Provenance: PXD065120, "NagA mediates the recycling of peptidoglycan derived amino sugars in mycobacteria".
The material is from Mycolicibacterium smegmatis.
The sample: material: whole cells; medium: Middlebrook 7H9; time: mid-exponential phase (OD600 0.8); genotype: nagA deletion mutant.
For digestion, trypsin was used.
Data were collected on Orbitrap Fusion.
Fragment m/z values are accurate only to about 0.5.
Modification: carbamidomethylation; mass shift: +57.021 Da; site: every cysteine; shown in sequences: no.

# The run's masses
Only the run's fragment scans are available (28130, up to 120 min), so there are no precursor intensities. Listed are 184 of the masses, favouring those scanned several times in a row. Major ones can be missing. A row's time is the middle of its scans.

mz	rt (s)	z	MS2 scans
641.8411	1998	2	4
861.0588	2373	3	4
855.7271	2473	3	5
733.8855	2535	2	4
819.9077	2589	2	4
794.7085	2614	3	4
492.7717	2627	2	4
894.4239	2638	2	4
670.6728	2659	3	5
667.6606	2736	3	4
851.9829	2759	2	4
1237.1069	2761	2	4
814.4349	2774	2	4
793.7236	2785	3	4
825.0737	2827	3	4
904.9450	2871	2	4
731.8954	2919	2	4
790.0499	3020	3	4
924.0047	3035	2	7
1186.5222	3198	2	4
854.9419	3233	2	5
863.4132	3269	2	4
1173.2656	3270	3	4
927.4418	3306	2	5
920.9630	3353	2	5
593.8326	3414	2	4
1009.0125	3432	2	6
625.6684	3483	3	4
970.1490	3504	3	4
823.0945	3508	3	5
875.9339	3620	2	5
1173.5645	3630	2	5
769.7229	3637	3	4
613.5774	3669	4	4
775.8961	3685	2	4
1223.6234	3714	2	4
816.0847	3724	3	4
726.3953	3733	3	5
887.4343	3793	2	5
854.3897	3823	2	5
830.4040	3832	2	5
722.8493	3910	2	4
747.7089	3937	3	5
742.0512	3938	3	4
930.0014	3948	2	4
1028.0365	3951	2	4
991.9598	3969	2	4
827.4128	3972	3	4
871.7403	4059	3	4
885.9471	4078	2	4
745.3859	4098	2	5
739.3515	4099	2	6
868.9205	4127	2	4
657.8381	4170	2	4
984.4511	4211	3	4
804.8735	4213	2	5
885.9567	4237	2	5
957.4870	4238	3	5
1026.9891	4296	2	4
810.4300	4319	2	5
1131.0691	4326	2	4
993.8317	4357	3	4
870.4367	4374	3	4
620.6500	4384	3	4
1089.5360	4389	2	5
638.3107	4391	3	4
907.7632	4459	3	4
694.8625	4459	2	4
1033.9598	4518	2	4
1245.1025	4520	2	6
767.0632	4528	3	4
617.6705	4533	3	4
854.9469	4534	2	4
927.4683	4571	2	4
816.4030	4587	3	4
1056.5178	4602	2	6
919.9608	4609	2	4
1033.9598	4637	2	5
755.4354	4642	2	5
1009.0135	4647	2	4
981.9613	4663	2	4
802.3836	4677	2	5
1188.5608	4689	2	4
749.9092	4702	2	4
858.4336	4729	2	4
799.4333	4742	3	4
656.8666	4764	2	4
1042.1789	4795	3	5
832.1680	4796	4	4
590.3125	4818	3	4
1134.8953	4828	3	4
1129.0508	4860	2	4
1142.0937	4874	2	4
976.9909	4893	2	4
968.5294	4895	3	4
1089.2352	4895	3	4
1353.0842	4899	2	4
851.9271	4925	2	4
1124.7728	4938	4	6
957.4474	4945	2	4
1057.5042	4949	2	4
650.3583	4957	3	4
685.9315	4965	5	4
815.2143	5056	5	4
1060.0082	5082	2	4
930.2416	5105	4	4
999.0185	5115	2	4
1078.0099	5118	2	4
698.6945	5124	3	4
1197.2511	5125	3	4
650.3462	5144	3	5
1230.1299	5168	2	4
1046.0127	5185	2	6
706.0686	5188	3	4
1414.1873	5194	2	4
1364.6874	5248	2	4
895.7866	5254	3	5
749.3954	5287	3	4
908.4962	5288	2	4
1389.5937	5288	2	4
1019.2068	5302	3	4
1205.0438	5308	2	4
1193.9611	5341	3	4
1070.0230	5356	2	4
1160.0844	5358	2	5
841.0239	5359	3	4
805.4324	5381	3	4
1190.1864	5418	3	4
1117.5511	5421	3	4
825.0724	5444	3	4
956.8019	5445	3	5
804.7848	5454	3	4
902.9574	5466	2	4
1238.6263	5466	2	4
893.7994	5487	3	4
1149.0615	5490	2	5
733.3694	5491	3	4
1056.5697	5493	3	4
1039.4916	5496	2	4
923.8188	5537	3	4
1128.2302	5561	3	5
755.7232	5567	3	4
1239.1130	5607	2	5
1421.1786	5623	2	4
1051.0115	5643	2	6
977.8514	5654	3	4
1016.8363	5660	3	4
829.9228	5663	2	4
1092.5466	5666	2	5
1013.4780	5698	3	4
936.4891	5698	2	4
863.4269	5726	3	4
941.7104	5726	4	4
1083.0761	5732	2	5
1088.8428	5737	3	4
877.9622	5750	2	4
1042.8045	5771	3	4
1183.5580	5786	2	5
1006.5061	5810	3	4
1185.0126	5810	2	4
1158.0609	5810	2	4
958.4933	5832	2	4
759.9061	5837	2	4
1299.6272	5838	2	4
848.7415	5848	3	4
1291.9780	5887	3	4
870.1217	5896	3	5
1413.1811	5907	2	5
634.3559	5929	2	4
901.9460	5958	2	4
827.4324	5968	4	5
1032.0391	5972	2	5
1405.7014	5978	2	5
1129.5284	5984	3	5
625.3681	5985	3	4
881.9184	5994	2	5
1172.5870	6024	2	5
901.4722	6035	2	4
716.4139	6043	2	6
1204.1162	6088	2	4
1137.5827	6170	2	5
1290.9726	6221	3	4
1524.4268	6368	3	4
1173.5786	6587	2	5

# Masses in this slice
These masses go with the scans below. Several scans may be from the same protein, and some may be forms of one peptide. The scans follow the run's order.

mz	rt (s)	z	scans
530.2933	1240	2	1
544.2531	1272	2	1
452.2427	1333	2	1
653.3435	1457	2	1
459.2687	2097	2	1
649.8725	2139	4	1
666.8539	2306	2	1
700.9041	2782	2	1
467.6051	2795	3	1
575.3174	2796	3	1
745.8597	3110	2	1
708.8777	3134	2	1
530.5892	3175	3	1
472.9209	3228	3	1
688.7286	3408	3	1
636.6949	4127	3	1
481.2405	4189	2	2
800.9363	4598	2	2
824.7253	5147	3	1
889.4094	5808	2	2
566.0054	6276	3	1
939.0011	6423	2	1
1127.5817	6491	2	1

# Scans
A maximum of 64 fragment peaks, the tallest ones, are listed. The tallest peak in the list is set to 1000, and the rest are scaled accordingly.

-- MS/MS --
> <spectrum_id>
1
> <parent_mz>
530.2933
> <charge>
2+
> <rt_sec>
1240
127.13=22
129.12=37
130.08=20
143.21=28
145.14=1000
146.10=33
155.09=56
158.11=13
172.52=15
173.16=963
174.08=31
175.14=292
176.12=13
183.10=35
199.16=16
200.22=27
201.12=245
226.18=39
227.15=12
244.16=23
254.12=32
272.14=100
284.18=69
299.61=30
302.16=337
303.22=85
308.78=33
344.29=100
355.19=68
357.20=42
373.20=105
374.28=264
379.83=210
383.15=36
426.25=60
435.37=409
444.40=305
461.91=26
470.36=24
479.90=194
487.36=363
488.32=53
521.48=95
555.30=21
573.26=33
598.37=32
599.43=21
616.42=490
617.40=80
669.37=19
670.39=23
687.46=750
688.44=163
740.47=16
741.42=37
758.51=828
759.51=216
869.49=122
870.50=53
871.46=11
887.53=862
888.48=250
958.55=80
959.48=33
What each peak is:
mz,ion
175.14,y1 +R
303.22,y2 +K
374.28,y3 +A
487.36,y4 +I
616.42,y5 +E
308.78,y5²⁺
687.46,y6 +A
344.29,y6²⁺
758.51,y7 +A
379.83,y7²⁺
887.53,y8 +E
444.40,y8²⁺
958.55,y9 +A
479.90,y9²⁺
173.16,b2 +TA
302.16,b3 +E
373.20,b4 +A
573.26,b6 +AE
158.11,y1-NH3
357.20,y3-NH3
470.36,y4-NH3
598.37,y5-H2O
670.39,y6-NH3
740.47,y7-H2O
741.42,y7-NH3
869.49,y8-H2O
155.09,b2-H2O
284.18,b3-H2O
355.19,b4-H2O
426.25,b5-H2O
555.30,b6-H2O
145.14,a2
521.48,prec-H2O²⁺
488.32,y4+i
617.40,y5+i
688.44,y6+i
759.51,y7+i
888.48,y8+i
959.48,y9+i
Suggested sequence: TAEAAEIAKR (0.99)
From: Oxidoreductase, aldo/keto reductase family (MSMEI_6564, I7FNY1)

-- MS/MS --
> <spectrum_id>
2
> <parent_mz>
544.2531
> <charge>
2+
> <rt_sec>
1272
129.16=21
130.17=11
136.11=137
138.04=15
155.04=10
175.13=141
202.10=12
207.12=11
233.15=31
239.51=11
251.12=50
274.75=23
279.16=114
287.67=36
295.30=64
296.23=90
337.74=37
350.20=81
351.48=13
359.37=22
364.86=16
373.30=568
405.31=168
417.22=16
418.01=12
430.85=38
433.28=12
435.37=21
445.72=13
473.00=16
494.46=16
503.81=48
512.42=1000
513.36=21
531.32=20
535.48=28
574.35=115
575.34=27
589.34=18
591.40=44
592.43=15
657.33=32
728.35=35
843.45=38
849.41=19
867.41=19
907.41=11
What each peak is:
mz,ion
175.13,y1 +R
591.40,y4 +PYR
296.23,y4²⁺
405.31,y6²⁺ +AM[+15.9949]
279.16,b2 +YD
350.20,b3 +A
574.35,y4-NH3
251.12,a2
535.48,prec-H2O²⁺
575.34,y4-NH3+i
592.43,y4+i
Suggested sequence: YDAM[+15.9949]PYRR (0.99)
From: Oxidoreductase, aldo/keto reductase family (MSMEI_6564, I7FNY1)

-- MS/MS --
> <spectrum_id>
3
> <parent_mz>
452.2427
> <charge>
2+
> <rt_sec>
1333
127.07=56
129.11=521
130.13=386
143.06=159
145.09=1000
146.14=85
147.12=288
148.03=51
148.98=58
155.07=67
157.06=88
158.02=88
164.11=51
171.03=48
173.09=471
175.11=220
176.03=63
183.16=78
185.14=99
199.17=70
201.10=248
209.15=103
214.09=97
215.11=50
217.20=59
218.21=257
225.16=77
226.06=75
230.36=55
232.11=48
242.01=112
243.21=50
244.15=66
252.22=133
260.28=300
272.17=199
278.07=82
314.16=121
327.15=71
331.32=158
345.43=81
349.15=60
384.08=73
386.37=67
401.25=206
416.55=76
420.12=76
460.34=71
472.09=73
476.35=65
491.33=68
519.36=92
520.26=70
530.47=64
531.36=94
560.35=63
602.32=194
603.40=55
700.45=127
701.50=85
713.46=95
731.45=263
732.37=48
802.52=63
Relative to scan 1, this peptide measures about 156.10 Da lighter. Shared peaks include that scan's b2. Moved by the same mass: that scan's y2 to 147.12 (y1 here), y3 to 218.21 (y2 here), y4 to 331.32 (y3 here), y5 to 460.34 (y4 here), y6 to 531.36 (y5 here).
What each peak is:
mz,ion
147.12,y1 +K
218.21,y2 +A
331.32,y3 +I
460.34,y4 +E
531.36,y5 +A
602.32,y6 +A
731.45,y7 +E
802.52,y8 +A
173.09,b2 +TA
129.11,y1-H2O
201.10,y2-NH3
314.16,y3-NH3
713.46,y7-H2O
155.07,b2-H2O
145.09,a2
603.40,y6+i
732.37,y7+i
Suggested sequence: TAEAAEIAK (0.99)
From: Oxidoreductase, aldo/keto reductase family (MSMEI_6564, I7FNY1)

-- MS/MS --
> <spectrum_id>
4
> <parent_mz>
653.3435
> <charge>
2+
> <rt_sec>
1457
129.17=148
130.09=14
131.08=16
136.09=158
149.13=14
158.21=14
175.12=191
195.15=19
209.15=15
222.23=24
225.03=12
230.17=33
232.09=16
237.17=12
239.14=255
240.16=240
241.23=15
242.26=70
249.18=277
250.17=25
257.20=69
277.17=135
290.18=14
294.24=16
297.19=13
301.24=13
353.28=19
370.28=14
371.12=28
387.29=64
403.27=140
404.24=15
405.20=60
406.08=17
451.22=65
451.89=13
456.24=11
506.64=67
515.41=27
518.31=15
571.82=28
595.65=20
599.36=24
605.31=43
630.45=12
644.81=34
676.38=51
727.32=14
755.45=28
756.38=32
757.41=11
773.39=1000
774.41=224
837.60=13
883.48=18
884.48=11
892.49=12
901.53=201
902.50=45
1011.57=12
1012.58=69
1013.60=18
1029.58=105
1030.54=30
What each peak is:
mz,ion
175.12,y1 +R
403.27,y3 +ID
605.31,y5 +SD
676.38,y6 +A
773.39,y7 +P
901.53,y8 +K
451.22,y8²⁺
1029.58,y9 +Q
571.82,y10²⁺ +L
277.17,b2 +YL
405.20,b3 +Q
755.45,y7-H2O
756.38,y7-NH3
1012.58,y9-NH3
249.18,a2
404.24,y3+i
406.08,b3+i
757.41,y7-NH3+i
774.41,y7+i
902.50,y8+i
1013.60,y9-NH3+i
1030.54,y9+i
Suggested sequence: YLQKPASDIDR (0.99)
From: Oxidoreductase, aldo/keto reductase family (MSMEI_6564, I7FNY1)

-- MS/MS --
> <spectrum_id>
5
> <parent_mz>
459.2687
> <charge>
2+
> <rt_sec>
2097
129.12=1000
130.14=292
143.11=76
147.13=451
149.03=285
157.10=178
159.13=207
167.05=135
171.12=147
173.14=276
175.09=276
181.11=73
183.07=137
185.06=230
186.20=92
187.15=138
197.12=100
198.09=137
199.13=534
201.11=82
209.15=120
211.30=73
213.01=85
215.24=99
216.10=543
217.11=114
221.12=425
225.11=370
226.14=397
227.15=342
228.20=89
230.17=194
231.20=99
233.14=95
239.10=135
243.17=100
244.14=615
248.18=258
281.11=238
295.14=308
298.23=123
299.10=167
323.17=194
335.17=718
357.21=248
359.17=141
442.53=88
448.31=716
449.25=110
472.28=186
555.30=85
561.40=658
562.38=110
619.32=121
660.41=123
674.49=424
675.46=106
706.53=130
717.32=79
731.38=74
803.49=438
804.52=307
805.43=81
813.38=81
What each peak is:
mz,ion
147.13,y1 +K
248.18,y2 +T
335.17,y3 +S
448.31,y4 +I
561.40,y5 +I
674.49,y6 +L
803.49,y7 +E
244.14,b2 +NE
357.21,b3 +L
129.12,y1-H2O
230.17,y2-H2O
226.14,b2-H2O
216.10,a2
449.25,y4+i
562.38,y5+i
675.46,y6+i
Suggested sequence: NELIISTK (0.99)
From: Oxidoreductase, aldo/keto reductase family (MSMEI_6564, I7FNY1)

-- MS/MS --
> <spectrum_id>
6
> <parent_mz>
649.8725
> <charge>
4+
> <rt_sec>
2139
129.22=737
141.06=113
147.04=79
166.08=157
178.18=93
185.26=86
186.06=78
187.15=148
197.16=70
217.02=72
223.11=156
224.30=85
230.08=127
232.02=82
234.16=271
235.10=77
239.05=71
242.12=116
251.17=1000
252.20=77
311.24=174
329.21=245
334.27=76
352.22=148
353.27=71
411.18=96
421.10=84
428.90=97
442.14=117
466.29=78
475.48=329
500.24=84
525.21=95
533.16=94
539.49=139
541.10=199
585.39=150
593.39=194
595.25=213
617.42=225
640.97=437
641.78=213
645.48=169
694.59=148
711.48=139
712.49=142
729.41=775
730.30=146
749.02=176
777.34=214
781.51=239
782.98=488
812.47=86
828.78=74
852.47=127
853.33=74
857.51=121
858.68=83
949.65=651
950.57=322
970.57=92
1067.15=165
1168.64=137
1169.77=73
What each peak is:
mz,ion
411.18,y3 +HVR
595.25,y5 +AL
694.59,y6 +V
781.51,y7 +S
852.47,y8 +A
949.65,y9 +P
475.48,y9²⁺
539.49,y10²⁺ +K
782.98,y23³⁺
828.78,y24³⁺ +H
251.17,b2 +LH
352.22,b3 +T
729.41,b22³⁺
334.27,b3-H2O
223.11,a2
853.33,y8+i
950.57,y9+i
Suggested sequence: LHTIASGRPGVTVETKPASVALHVR (0.98)
From: Trehalose 6-phosphate phosphatase (otsB, A0R529)

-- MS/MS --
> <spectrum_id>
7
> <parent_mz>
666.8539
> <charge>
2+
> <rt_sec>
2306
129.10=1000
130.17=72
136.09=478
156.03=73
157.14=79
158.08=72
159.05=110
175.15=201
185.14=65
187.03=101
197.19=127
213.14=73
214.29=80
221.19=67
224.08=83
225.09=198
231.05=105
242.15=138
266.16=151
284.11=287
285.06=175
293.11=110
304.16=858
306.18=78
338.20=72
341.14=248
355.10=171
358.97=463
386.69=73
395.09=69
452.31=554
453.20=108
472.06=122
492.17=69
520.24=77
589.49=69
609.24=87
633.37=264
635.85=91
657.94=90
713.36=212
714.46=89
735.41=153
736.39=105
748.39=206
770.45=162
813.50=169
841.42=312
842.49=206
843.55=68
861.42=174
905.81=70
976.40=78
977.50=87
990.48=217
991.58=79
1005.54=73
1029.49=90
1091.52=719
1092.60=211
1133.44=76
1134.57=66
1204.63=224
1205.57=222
What each peak is:
mz,ion
175.15,y1 +R
304.16,y2 +E
520.24,y4 +TD
633.37,y5 +L
748.39,y6 +D
861.42,y7 +I
990.48,y8 +E
1091.52,y9 +T
1204.63,y10 +L
242.15,b2 +KL
813.50,b7
1029.49,b9 +TD
157.14,y1-H2O
225.09,b2-NH3
214.29,a2
657.94,prec-H2O²⁺
991.58,y8+i
1092.60,y9+i
Suggested sequence: KLTEIDLTDER (0.99)
From: Uncharacterized protein (MSMEG_4195, A0QZY6)

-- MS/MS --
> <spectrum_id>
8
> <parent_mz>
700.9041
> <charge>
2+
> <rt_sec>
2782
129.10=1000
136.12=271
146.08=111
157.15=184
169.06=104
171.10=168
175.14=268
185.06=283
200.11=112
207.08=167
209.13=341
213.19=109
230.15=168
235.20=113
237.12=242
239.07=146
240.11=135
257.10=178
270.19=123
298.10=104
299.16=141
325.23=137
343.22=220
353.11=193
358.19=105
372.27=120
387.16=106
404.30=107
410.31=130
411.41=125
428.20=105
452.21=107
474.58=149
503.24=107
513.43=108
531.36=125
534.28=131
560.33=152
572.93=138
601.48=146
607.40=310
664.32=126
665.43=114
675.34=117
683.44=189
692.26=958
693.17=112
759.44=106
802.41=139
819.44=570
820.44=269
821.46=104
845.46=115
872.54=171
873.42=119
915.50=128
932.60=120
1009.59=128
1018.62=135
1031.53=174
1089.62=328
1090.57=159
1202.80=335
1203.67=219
What each peak is:
mz,ion
175.14,y1 +R
428.20,y3 +RP
819.44,y6 +EVY
932.60,y7 +I
1031.53,y8 +V
572.93,y9²⁺ +L
257.10,b2 +QQ
157.15,y1-H2O
802.41,y6-NH3
915.50,y7-NH3
239.07,b2-H2O
353.11,b3-NH3
452.21,b4-NH3
410.31,y3-H2O or y6²⁺
692.26,prec-H2O²⁺
136.12,imm(Y)
820.44,y6+i
Suggested sequence: QQLVIEVYRPR (0.99)
From: Uncharacterized protein (MSMEG_4195, A0QZY6)

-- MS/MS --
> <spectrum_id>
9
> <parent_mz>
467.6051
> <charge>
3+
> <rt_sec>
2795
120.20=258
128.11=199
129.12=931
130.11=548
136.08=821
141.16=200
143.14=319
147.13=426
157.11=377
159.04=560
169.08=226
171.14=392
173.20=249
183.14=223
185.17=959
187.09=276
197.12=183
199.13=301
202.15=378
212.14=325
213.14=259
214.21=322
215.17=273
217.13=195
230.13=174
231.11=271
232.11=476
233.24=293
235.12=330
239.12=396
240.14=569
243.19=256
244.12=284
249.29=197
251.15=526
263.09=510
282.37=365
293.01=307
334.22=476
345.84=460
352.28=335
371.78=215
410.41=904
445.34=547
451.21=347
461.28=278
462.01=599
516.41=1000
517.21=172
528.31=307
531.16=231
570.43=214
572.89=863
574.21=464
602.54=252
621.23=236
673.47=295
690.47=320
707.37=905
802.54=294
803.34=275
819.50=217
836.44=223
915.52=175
What each peak is:
mz,ion
690.47,y5
345.84,y5²⁺
231.11,y5³⁺
819.50,y6 +E
410.41,y6²⁺
516.41,y8²⁺ +VI
572.89,y9²⁺ +L
157.11,y1-H2O
915.52,y7-NH3
136.08,imm(Y)
Suggested sequence: QQLVIEVYRPR (0.99)
From: Uncharacterized protein (MSMEG_4195, A0QZY6)

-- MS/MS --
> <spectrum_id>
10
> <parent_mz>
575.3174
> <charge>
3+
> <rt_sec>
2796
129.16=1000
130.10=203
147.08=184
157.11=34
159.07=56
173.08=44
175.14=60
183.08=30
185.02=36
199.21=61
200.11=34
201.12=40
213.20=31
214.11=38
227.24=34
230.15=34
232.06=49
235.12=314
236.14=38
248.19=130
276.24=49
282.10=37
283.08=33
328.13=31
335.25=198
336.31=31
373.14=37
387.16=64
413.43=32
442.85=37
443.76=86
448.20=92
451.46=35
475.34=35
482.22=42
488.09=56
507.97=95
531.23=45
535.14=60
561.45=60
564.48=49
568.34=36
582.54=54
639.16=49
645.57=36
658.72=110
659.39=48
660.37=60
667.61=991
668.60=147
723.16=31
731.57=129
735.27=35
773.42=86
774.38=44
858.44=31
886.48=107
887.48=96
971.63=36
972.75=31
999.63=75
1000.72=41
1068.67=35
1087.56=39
Relative to scan 5, this peptide measures about 806.41 Da heavier. The peaks in common include scan 5's y1, y2, y3, y4 and y5.
What each peak is:
mz,ion
147.08,y1 +K
248.19,y2 +T
335.25,y3 +S
448.20,y4 +I
561.45,y5 +I
667.61,y11²⁺
731.57,y12²⁺ +K
582.54,b9²⁺
129.16,y1-H2O
230.15,y2-H2O
373.14,b3-H2O
235.12,a2
658.72,y11-H2O²⁺ or y11-NH3²⁺
Suggested sequence: DFKPYRNELIISTK (0.99)
From: Oxidoreductase, aldo/keto reductase family (MSMEI_6564, I7FNY1)

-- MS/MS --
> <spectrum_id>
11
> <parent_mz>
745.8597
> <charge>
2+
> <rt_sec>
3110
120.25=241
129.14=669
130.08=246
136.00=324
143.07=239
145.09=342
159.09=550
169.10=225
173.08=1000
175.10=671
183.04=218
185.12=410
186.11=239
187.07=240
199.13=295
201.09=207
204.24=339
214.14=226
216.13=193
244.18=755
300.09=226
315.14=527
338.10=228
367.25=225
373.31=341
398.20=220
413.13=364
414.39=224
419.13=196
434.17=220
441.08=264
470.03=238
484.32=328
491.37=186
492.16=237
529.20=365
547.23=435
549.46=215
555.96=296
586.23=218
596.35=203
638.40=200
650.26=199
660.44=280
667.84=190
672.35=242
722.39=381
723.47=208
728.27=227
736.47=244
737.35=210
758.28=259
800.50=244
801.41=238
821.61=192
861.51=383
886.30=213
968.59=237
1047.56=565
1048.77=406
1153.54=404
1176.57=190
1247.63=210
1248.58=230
What each peak is:
mz,ion
204.24,y2 +GK
434.17,y4 +TE
547.23,y5 +L
861.51,y8 +DAQ
1047.56,y9 +W
1176.57,y10 +E
1247.63,y11 +A
173.08,b2 +TA
244.18,b3 +A
315.14,b4 +A
129.14,y1-H2O
187.07,y2-NH3
145.09,a2
216.13,a3
159.09,imm(W)
Suggested sequence: TAAAEWDAQLTEGK (0.99)
From: Trehalose 6-phosphate phosphatase (otsB, A0R529)

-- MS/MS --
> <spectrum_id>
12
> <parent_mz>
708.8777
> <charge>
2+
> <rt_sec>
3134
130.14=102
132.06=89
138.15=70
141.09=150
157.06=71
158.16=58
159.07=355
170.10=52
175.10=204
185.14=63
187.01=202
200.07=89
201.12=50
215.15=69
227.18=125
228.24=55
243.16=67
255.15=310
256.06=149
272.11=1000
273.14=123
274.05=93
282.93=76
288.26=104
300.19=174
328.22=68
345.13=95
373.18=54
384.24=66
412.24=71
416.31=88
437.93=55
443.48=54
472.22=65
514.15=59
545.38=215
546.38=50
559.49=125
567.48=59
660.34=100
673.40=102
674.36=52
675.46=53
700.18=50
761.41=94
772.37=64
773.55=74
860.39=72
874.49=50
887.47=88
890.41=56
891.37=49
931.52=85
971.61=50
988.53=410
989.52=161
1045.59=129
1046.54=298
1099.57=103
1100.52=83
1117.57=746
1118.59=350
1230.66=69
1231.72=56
What each peak is:
mz,ion
416.31,y3 +LRK
545.38,y4 +E
660.34,y5 +D
761.41,y6 +T
874.49,y7 +L
437.93,y7²⁺
931.52,y8 +G
988.53,y9 +G
1117.57,y10 +E
559.49,y10²⁺
1230.66,y11 +I
300.19,b2 +WI
130.14,y1-NH3
1099.57,y10-H2O
272.11,a2
546.38,y4+i
989.52,y9+i
1118.59,y10+i
1231.72,y11+i
Suggested sequence: WIEGGLTDELRK (0.99)
From: Oxidoreductase, aldo/keto reductase family (MSMEI_6564, I7FNY1)

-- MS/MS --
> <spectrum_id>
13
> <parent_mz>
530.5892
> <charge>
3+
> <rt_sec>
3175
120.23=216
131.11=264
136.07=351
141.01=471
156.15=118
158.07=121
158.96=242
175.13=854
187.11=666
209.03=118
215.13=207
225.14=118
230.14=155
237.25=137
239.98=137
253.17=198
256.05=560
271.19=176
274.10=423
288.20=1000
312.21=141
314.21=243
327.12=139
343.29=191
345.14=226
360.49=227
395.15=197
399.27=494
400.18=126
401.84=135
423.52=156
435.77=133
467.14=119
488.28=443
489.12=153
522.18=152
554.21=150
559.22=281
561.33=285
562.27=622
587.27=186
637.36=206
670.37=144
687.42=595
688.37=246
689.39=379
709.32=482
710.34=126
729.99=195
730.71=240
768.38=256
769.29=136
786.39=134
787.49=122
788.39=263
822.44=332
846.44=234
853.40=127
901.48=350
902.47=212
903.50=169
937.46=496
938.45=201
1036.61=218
What each peak is:
mz,ion
175.13,y1 +R
312.21,y2 +H
399.27,y3 +S
562.27,y4 +Y
709.32,y5 +F
822.44,y6 +I
937.46,y7 +D
1036.61,y8 +V
729.99,y12²⁺
554.21,b5
327.12,b6²⁺ +V
768.38,b7 +D
158.07,y1-NH3
274.10,a3
587.27,y9²⁺ or b10-H2O²⁺
120.23,imm(F)
136.07,imm(Y)
400.18,y3+i
710.34,y5+i
769.29,b7+i
938.45,y7+i
Suggested sequence: MGIDHVDIFYSHR (0.99)
From: Oxidoreductase, aldo/keto reductase family (MSMEI_6564, I7FNY1)

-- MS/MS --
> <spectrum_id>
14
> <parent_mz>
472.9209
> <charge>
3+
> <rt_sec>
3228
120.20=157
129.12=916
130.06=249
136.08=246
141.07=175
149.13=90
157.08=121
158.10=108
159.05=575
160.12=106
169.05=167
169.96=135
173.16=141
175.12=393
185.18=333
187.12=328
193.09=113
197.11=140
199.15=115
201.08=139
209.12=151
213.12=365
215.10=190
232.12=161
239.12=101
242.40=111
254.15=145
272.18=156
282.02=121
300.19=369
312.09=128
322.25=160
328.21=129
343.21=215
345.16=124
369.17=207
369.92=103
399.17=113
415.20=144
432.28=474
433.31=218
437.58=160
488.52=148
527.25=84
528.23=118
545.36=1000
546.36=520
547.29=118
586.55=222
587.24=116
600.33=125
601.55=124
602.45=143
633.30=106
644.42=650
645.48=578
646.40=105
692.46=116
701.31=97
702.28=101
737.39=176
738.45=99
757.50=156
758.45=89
What each peak is:
mz,ion
545.36,y4
300.19,b2 +WI
757.50,b7
129.12,y1-H2O
272.18,a2 or b5²⁺
159.05,imm(W)
758.45,b7+i
Suggested sequence: WIEGGLTDELRK (0.90)
From: Oxidoreductase, aldo/keto reductase family (MSMEI_6564, I7FNY1)

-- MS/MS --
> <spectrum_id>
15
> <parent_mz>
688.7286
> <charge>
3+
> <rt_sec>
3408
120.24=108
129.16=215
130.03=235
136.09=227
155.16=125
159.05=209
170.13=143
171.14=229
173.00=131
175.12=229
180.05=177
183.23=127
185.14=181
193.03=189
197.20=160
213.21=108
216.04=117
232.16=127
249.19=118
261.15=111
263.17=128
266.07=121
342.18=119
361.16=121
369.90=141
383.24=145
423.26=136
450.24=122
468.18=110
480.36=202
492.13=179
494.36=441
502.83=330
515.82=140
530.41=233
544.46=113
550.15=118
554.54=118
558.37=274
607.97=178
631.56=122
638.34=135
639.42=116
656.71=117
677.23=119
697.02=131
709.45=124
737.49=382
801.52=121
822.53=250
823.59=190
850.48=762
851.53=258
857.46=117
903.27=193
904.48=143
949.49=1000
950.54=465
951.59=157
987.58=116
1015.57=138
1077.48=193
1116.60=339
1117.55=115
What each peak is:
mz,ion
175.12,y1 +R
383.24,y6²⁺
949.49,y8 +PS
1077.48,y9 +Q
607.97,y10²⁺ +H
263.17,b5²⁺
638.34,b6 +L
737.49,b7 +V
850.48,b8 +I
987.58,b9 +H
494.36,b9²⁺
558.37,b10²⁺ +Q
709.45,a7
822.53,a8
136.09,imm(Y)
851.53,b8+i
950.54,y8+i
Suggested sequence: RLGTPLVIHQPSYSLLNR (0.99)
From: Oxidoreductase, aldo/keto reductase family (MSMEI_6564, I7FNY1)

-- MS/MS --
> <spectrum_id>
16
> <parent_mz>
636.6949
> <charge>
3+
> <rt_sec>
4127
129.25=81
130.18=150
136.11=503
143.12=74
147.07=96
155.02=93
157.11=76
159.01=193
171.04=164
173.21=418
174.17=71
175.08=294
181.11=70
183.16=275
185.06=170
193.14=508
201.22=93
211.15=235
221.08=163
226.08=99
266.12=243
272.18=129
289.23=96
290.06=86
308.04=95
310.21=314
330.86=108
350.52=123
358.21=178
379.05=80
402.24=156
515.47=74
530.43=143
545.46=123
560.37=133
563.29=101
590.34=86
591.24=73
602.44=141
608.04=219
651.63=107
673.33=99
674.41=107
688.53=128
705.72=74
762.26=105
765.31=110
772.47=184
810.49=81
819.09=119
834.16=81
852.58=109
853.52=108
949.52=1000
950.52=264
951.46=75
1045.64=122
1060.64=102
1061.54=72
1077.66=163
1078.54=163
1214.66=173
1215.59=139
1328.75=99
Against scan 15, this peptide measures about 156.10 Da lighter. The peaks in common include scan 15's y1, y8, y9 and y10²⁺.
What each peak is:
mz,ion
175.08,y1 +R
289.23,y2 +N
402.24,y3 +L
515.47,y4 +L
602.44,y5 +S
765.31,y6 +Y
852.58,y7 +S
949.52,y8 +P
1077.66,y9 +Q
1214.66,y10 +H
608.04,y10²⁺
819.09,y14²⁺
171.04,b2 +LG
272.18,b3 +T
157.11,y1-H2O
530.43,y9-H2O²⁺
705.72,y12-NH3²⁺
688.53,b13-H2O²⁺
143.12,a2
563.29,b6-H2O or b11-H2O²⁺
136.11,imm(Y)
950.52,y8+i
1215.59,y10+i
Suggested sequence: LGTPLVIHQPSYSLLNR (0.99)
From: Oxidoreductase, aldo/keto reductase family (MSMEI_6564, I7FNY1)

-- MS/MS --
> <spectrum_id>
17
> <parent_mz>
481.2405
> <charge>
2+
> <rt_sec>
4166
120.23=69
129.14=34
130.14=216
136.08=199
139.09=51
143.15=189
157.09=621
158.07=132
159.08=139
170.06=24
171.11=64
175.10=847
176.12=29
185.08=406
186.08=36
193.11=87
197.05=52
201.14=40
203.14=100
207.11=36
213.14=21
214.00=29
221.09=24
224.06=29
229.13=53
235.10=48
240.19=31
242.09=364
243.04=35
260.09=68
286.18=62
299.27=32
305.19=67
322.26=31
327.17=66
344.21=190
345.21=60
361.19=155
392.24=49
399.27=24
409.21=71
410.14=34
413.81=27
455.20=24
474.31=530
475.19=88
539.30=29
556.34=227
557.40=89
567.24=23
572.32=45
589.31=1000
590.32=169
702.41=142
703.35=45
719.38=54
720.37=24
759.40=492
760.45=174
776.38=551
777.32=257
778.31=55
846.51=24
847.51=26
What each peak is:
mz,ion
361.19,y2 +WR
474.31,y3 +L
589.31,y4 +D
702.41,y5 +I
759.40,y6 +G
846.51,y7 +S
203.14,b2 +DS
260.09,b3 +G
157.09,y1-H2O
344.21,y2-NH3
572.32,y4-NH3
185.08,b2-H2O
242.09,b3-H2O
175.10,y1 or a2
159.08,imm(W)
475.19,y3+i
590.32,y4+i
703.35,y5+i
760.45,y6+i
Suggested sequence: DSGIDLWR (0.99)
From: Oxidoreductase, aldo/keto reductase family (MSMEI_6564, I7FNY1)

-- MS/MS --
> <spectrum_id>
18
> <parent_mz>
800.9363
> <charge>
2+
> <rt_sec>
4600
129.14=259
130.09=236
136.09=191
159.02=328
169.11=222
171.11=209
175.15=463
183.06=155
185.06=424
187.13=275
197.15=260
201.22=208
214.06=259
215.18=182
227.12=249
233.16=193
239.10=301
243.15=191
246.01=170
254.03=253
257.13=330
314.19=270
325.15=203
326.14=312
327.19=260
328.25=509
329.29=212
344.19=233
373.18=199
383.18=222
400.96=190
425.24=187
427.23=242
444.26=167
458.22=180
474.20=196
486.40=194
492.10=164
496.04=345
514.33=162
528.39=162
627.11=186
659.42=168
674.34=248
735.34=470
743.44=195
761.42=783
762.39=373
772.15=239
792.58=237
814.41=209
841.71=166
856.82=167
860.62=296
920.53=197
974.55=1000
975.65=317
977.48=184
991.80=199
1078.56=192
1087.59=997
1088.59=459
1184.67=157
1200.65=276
What each peak is:
mz,ion
175.15,y1 +R
474.20,y4 +EGL
674.34,y6 +SI
761.42,y7 +S
860.62,y8 +V
974.55,y9 +N
1087.59,y10 +I
1200.65,y11 +I
257.13,b4
314.19,b5 +G
514.33,b7 +SI
328.25,y3-NH3
743.44,y7-H2O
239.10,b4-H2O
383.18,b6-H2O
373.18,a6
762.39,y7+i
975.65,y9+i
1088.59,y10+i
Suggested sequence: AAGGGSIINVSSIEGLR (0.99)
From: 3-alpha-(Or 20-beta)-hydroxysteroid dehydrogenase (MSMEG_3515, A0QY31)

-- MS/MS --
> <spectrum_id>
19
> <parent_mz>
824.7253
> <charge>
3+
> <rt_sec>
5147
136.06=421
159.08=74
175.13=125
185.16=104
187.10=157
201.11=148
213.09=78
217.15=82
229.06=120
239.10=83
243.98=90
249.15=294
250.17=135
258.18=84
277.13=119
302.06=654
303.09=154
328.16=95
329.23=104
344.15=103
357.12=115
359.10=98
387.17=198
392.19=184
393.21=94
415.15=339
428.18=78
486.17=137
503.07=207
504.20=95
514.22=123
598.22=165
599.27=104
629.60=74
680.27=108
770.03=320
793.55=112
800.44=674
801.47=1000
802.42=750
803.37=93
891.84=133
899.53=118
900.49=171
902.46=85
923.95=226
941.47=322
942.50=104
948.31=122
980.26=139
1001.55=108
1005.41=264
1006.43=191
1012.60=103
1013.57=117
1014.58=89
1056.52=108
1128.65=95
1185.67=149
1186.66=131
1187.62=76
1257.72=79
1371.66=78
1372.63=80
What each peak is:
mz,ion
175.13,y1 +R
1005.41,y8
1257.72,y10 +HD
629.60,y10²⁺
680.27,y11²⁺ +T
980.26,y17²⁺
187.10,b2 +AD
302.06,b3 +D
415.15,b4 +L
514.22,b5 +V
387.17,a4
486.17,y4-H2O or a5
801.47,y21³⁺ or y13²⁺
1006.43,y8+i
Suggested sequence: ADDLVISGVPFTHDPWM[+15.9949]ASQNR (0.90)
From: Oxidoreductase, aldo/keto reductase family (MSMEI_6564, I7FNY1)

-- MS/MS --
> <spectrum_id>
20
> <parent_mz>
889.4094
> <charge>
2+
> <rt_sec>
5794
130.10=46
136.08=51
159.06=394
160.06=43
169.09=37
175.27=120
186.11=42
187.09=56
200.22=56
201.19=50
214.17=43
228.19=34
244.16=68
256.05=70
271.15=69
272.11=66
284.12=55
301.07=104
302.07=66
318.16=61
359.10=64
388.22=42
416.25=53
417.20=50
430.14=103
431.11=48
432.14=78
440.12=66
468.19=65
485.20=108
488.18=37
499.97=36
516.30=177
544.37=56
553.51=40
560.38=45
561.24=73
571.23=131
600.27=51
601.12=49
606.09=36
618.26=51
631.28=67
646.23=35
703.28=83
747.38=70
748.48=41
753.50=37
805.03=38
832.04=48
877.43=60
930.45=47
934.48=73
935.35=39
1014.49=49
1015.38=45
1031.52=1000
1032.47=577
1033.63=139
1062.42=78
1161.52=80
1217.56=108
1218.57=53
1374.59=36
What each peak is:
mz,ion
175.27,y1 +R
432.14,y4 +LGS
560.38,y5 +Q
877.43,y8 +PYG
934.48,y9 +G
1031.52,y10 +P
516.30,y10²⁺
1217.56,y11 +W
430.14,b4
561.24,b5 +M
747.38,b6 +W
1161.52,b10
244.16,y2-H2O
301.07,y3-H2O
1014.49,y10-NH3
136.08,imm(Y)
159.06,imm(W)
748.48,b6+i
935.35,y9+i
1032.47,y10+i
Suggested sequence: AGWDMWPGPYGQLGSR (0.99)
From: Oxidoreductase, aldo/keto reductase family (MSMEI_6564, I7FNY1)

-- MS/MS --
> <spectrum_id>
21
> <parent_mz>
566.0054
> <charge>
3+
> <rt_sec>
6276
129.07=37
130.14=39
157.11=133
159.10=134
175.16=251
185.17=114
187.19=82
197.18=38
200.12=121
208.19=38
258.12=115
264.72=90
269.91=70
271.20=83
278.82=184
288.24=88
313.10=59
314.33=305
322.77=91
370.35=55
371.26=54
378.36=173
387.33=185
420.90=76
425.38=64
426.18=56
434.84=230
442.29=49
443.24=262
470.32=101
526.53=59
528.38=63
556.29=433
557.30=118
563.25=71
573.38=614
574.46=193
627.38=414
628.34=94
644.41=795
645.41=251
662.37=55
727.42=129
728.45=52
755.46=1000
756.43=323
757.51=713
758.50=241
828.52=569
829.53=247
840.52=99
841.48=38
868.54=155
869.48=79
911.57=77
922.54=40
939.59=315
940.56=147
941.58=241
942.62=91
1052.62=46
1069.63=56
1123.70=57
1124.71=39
What each peak is:
mz,ion
175.16,y1 +R
288.24,y2 +L
387.33,y3 +V
573.38,y4 +W
644.41,y5 +A
322.77,y5²⁺
757.51,y6 +L
828.52,y7 +A
941.58,y8 +L
1069.63,y9 +Q
443.24,b4
556.29,b5 +L
278.82,b5²⁺
755.46,b7 +AQ
378.36,b7²⁺
868.54,b8 +L
434.84,b8²⁺
939.59,b9 +A
470.32,b9²⁺
1052.62,b10 +L
1123.70,b11 +A
157.11,y1-H2O
271.20,y2-NH3
197.18,b2-NH3
922.54,b9-NH3
129.07,a1
528.38,a5
314.33,b6²⁺ or a3
627.38,b6 or y11²⁺
159.10,imm(W)
557.30,b5+i
574.46,y4+i
645.41,y5+i
756.43,b7+i
758.50,y6+i
829.53,y7+i
869.48,b8+i
940.56,b9+i
942.62,y8+i
1124.71,b11+i
Suggested sequence: RGQTLAQLALAWVLR (0.99)
From: Oxidoreductase, aldo/keto reductase family (MSMEI_6564, I7FNY1)

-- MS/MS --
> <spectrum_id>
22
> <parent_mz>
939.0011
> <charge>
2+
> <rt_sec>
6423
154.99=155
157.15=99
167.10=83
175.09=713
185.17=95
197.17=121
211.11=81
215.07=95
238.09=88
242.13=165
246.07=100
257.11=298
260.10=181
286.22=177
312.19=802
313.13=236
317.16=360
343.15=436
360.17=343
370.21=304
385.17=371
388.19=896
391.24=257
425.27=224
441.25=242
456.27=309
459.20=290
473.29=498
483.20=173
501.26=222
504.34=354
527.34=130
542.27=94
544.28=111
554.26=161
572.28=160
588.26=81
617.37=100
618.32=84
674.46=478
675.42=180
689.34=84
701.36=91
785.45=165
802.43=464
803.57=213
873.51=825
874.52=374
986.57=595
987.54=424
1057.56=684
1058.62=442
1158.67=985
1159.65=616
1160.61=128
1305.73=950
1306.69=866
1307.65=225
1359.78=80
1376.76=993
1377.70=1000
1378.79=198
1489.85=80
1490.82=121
What each peak is:
mz,ion
175.09,y1 +R
391.24,y3 +TD
504.34,y4 +L
617.37,y5 +L
674.46,y6 +G
802.43,y7 +Q
873.51,y8 +A
986.57,y9 +L
1057.56,y10 +A
1158.67,y11 +T
1305.73,y12 +F
1376.76,y13 +A
1489.85,y14 +I
260.10,b3 +AGM
317.16,b4 +G
388.19,b5 +A
501.26,b6 +I
572.28,b7 +A
157.15,y1-H2O
785.45,y7-NH3
1359.78,y13-NH3
242.13,b3-H2O
370.21,b5-H2O
483.20,b6-H2O
554.26,b7-H2O
701.36,b8-H2O
360.17,a5
473.29,a6
544.28,a7
675.42,y6+i
803.57,y7+i
874.52,y8+i
987.54,y9+i
1058.62,y10+i
1159.65,y11+i
1306.69,y12+i
1377.70,y13+i
Suggested sequence: AGMGAIAFTALAQGLLTDR (0.99)
From: Oxidoreductase, aldo/keto reductase family (MSMEI_6564, I7FNY1)

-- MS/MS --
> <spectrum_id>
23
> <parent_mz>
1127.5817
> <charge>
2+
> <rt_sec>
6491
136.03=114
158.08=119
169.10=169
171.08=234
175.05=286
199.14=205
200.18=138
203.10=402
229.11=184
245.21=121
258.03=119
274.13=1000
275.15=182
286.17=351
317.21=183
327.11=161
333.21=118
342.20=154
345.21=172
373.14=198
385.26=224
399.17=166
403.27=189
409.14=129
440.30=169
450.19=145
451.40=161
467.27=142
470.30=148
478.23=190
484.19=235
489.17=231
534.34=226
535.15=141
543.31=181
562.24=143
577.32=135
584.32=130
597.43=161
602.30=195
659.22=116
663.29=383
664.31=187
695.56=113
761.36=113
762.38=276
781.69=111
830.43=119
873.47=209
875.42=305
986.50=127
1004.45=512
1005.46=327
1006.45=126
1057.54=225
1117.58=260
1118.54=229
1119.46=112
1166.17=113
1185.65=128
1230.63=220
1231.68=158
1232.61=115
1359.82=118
What each peak is:
mz,ion
175.05,y1 +R
317.21,y3 +AA
489.17,y5 +GD
602.30,y6 +L
873.47,y9 +AAE
986.50,y10 +L
1057.54,y11 +A
1185.65,y13 +GA
199.14,b2 +VV
484.19,b5 +IGD
597.43,b6 +I
158.08,y1-NH3
229.11,y2-NH3
171.08,a2
584.32,y6-H2O or y13-H2O²⁺
Suggested sequence: VVIGDILDDEGAALAAELGDAAR (0.99)
From: 3-alpha-(Or 20-beta)-hydroxysteroid dehydrogenase (MSMEG_3515, A0QY31)

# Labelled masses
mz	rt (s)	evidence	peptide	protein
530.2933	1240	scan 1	TAEAAEIAKR	Oxidoreductase, aldo/keto reductase family (I7FNY1)
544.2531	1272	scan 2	YDAM[+15.9949]PYRR	Oxidoreductase, aldo/keto reductase family (I7FNY1)
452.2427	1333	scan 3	TAEAAEIAK	Oxidoreductase, aldo/keto reductase family (I7FNY1)
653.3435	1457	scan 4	YLQKPASDIDR	Oxidoreductase, aldo/keto reductase family (I7FNY1)
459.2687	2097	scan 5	NELIISTK	Oxidoreductase, aldo/keto reductase family (I7FNY1)
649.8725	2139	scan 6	LHTIASGRPGVTVETKPASVALHVR	otsB
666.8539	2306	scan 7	KLTEIDLTDER	Uncharacterized protein (A0QZY6)
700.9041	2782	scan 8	QQLVIEVYRPR	Uncharacterized protein (A0QZY6)
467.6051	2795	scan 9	QQLVIEVYRPR	Uncharacterized protein (A0QZY6)
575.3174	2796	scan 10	DFKPYRNELIISTK	Oxidoreductase, aldo/keto reductase family (I7FNY1)
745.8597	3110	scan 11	TAAAEWDAQLTEGK	otsB
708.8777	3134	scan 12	WIEGGLTDELRK	Oxidoreductase, aldo/keto reductase family (I7FNY1)
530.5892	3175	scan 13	MGIDHVDIFYSHR	Oxidoreductase, aldo/keto reductase family (I7FNY1)
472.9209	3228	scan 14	WIEGGLTDELRK	Oxidoreductase, aldo/keto reductase family (I7FNY1)
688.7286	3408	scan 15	RLGTPLVIHQPSYSLLNR	Oxidoreductase, aldo/keto reductase family (I7FNY1)
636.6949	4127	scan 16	LGTPLVIHQPSYSLLNR	Oxidoreductase, aldo/keto reductase family (I7FNY1)
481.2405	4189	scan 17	DSGIDLWR	Oxidoreductase, aldo/keto reductase family (I7FNY1)
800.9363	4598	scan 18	AAGGGSIINVSSIEGLR	3-alpha-(Or 20-beta)-hydroxysteroid dehydrogenase (A0QY31)
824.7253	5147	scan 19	ADDLVISGVPFTHDPWM[+15.9949]ASQNR	Oxidoreductase, aldo/keto reductase family (I7FNY1)
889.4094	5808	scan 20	AGWDMWPGPYGQLGSR	Oxidoreductase, aldo/keto reductase family (I7FNY1)
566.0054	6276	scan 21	RGQTLAQLALAWVLR	Oxidoreductase, aldo/keto reductase family (I7FNY1)
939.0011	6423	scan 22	AGMGAIAFTALAQGLLTDR	Oxidoreductase, aldo/keto reductase family (I7FNY1)
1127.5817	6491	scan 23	VVIGDILDDEGAALAAELGDAAR	3-alpha-(Or 20-beta)-hydroxysteroid dehydrogenase (A0QY31)

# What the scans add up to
- Scans 1, 2, 3, 4, 5, 10, 12, 13, 14, 15, 16, 17, 19, 20, 21 and 22: 15 peptides of Oxidoreductase, aldo/keto reductase family (MSMEI_6564, I7FNY1). These scans cover residues 2-31, 98-127, 141-153, 189-257, 287-301 and 344-351 of its 356 residues.
- Scans 6 and 11: 2 peptides of Trehalose 6-phosphate phosphatase (otsB, A0R529). These scans cover residues 112-136 and 152-165 of its 249 residues.
- Scans 7, 8 and 9: 2 peptides of Uncharacterized protein (MSMEG_4195, A0QZY6). These scans cover residues 44-54 and 72-82 of its 101 residues.
- Scans 18 and 23: 2 peptides of 3-alpha-(Or 20-beta)-hydroxysteroid dehydrogenase (MSMEG_3515, A0QY31). These scans cover residues 33-55 and 128-144 of its 245 residues.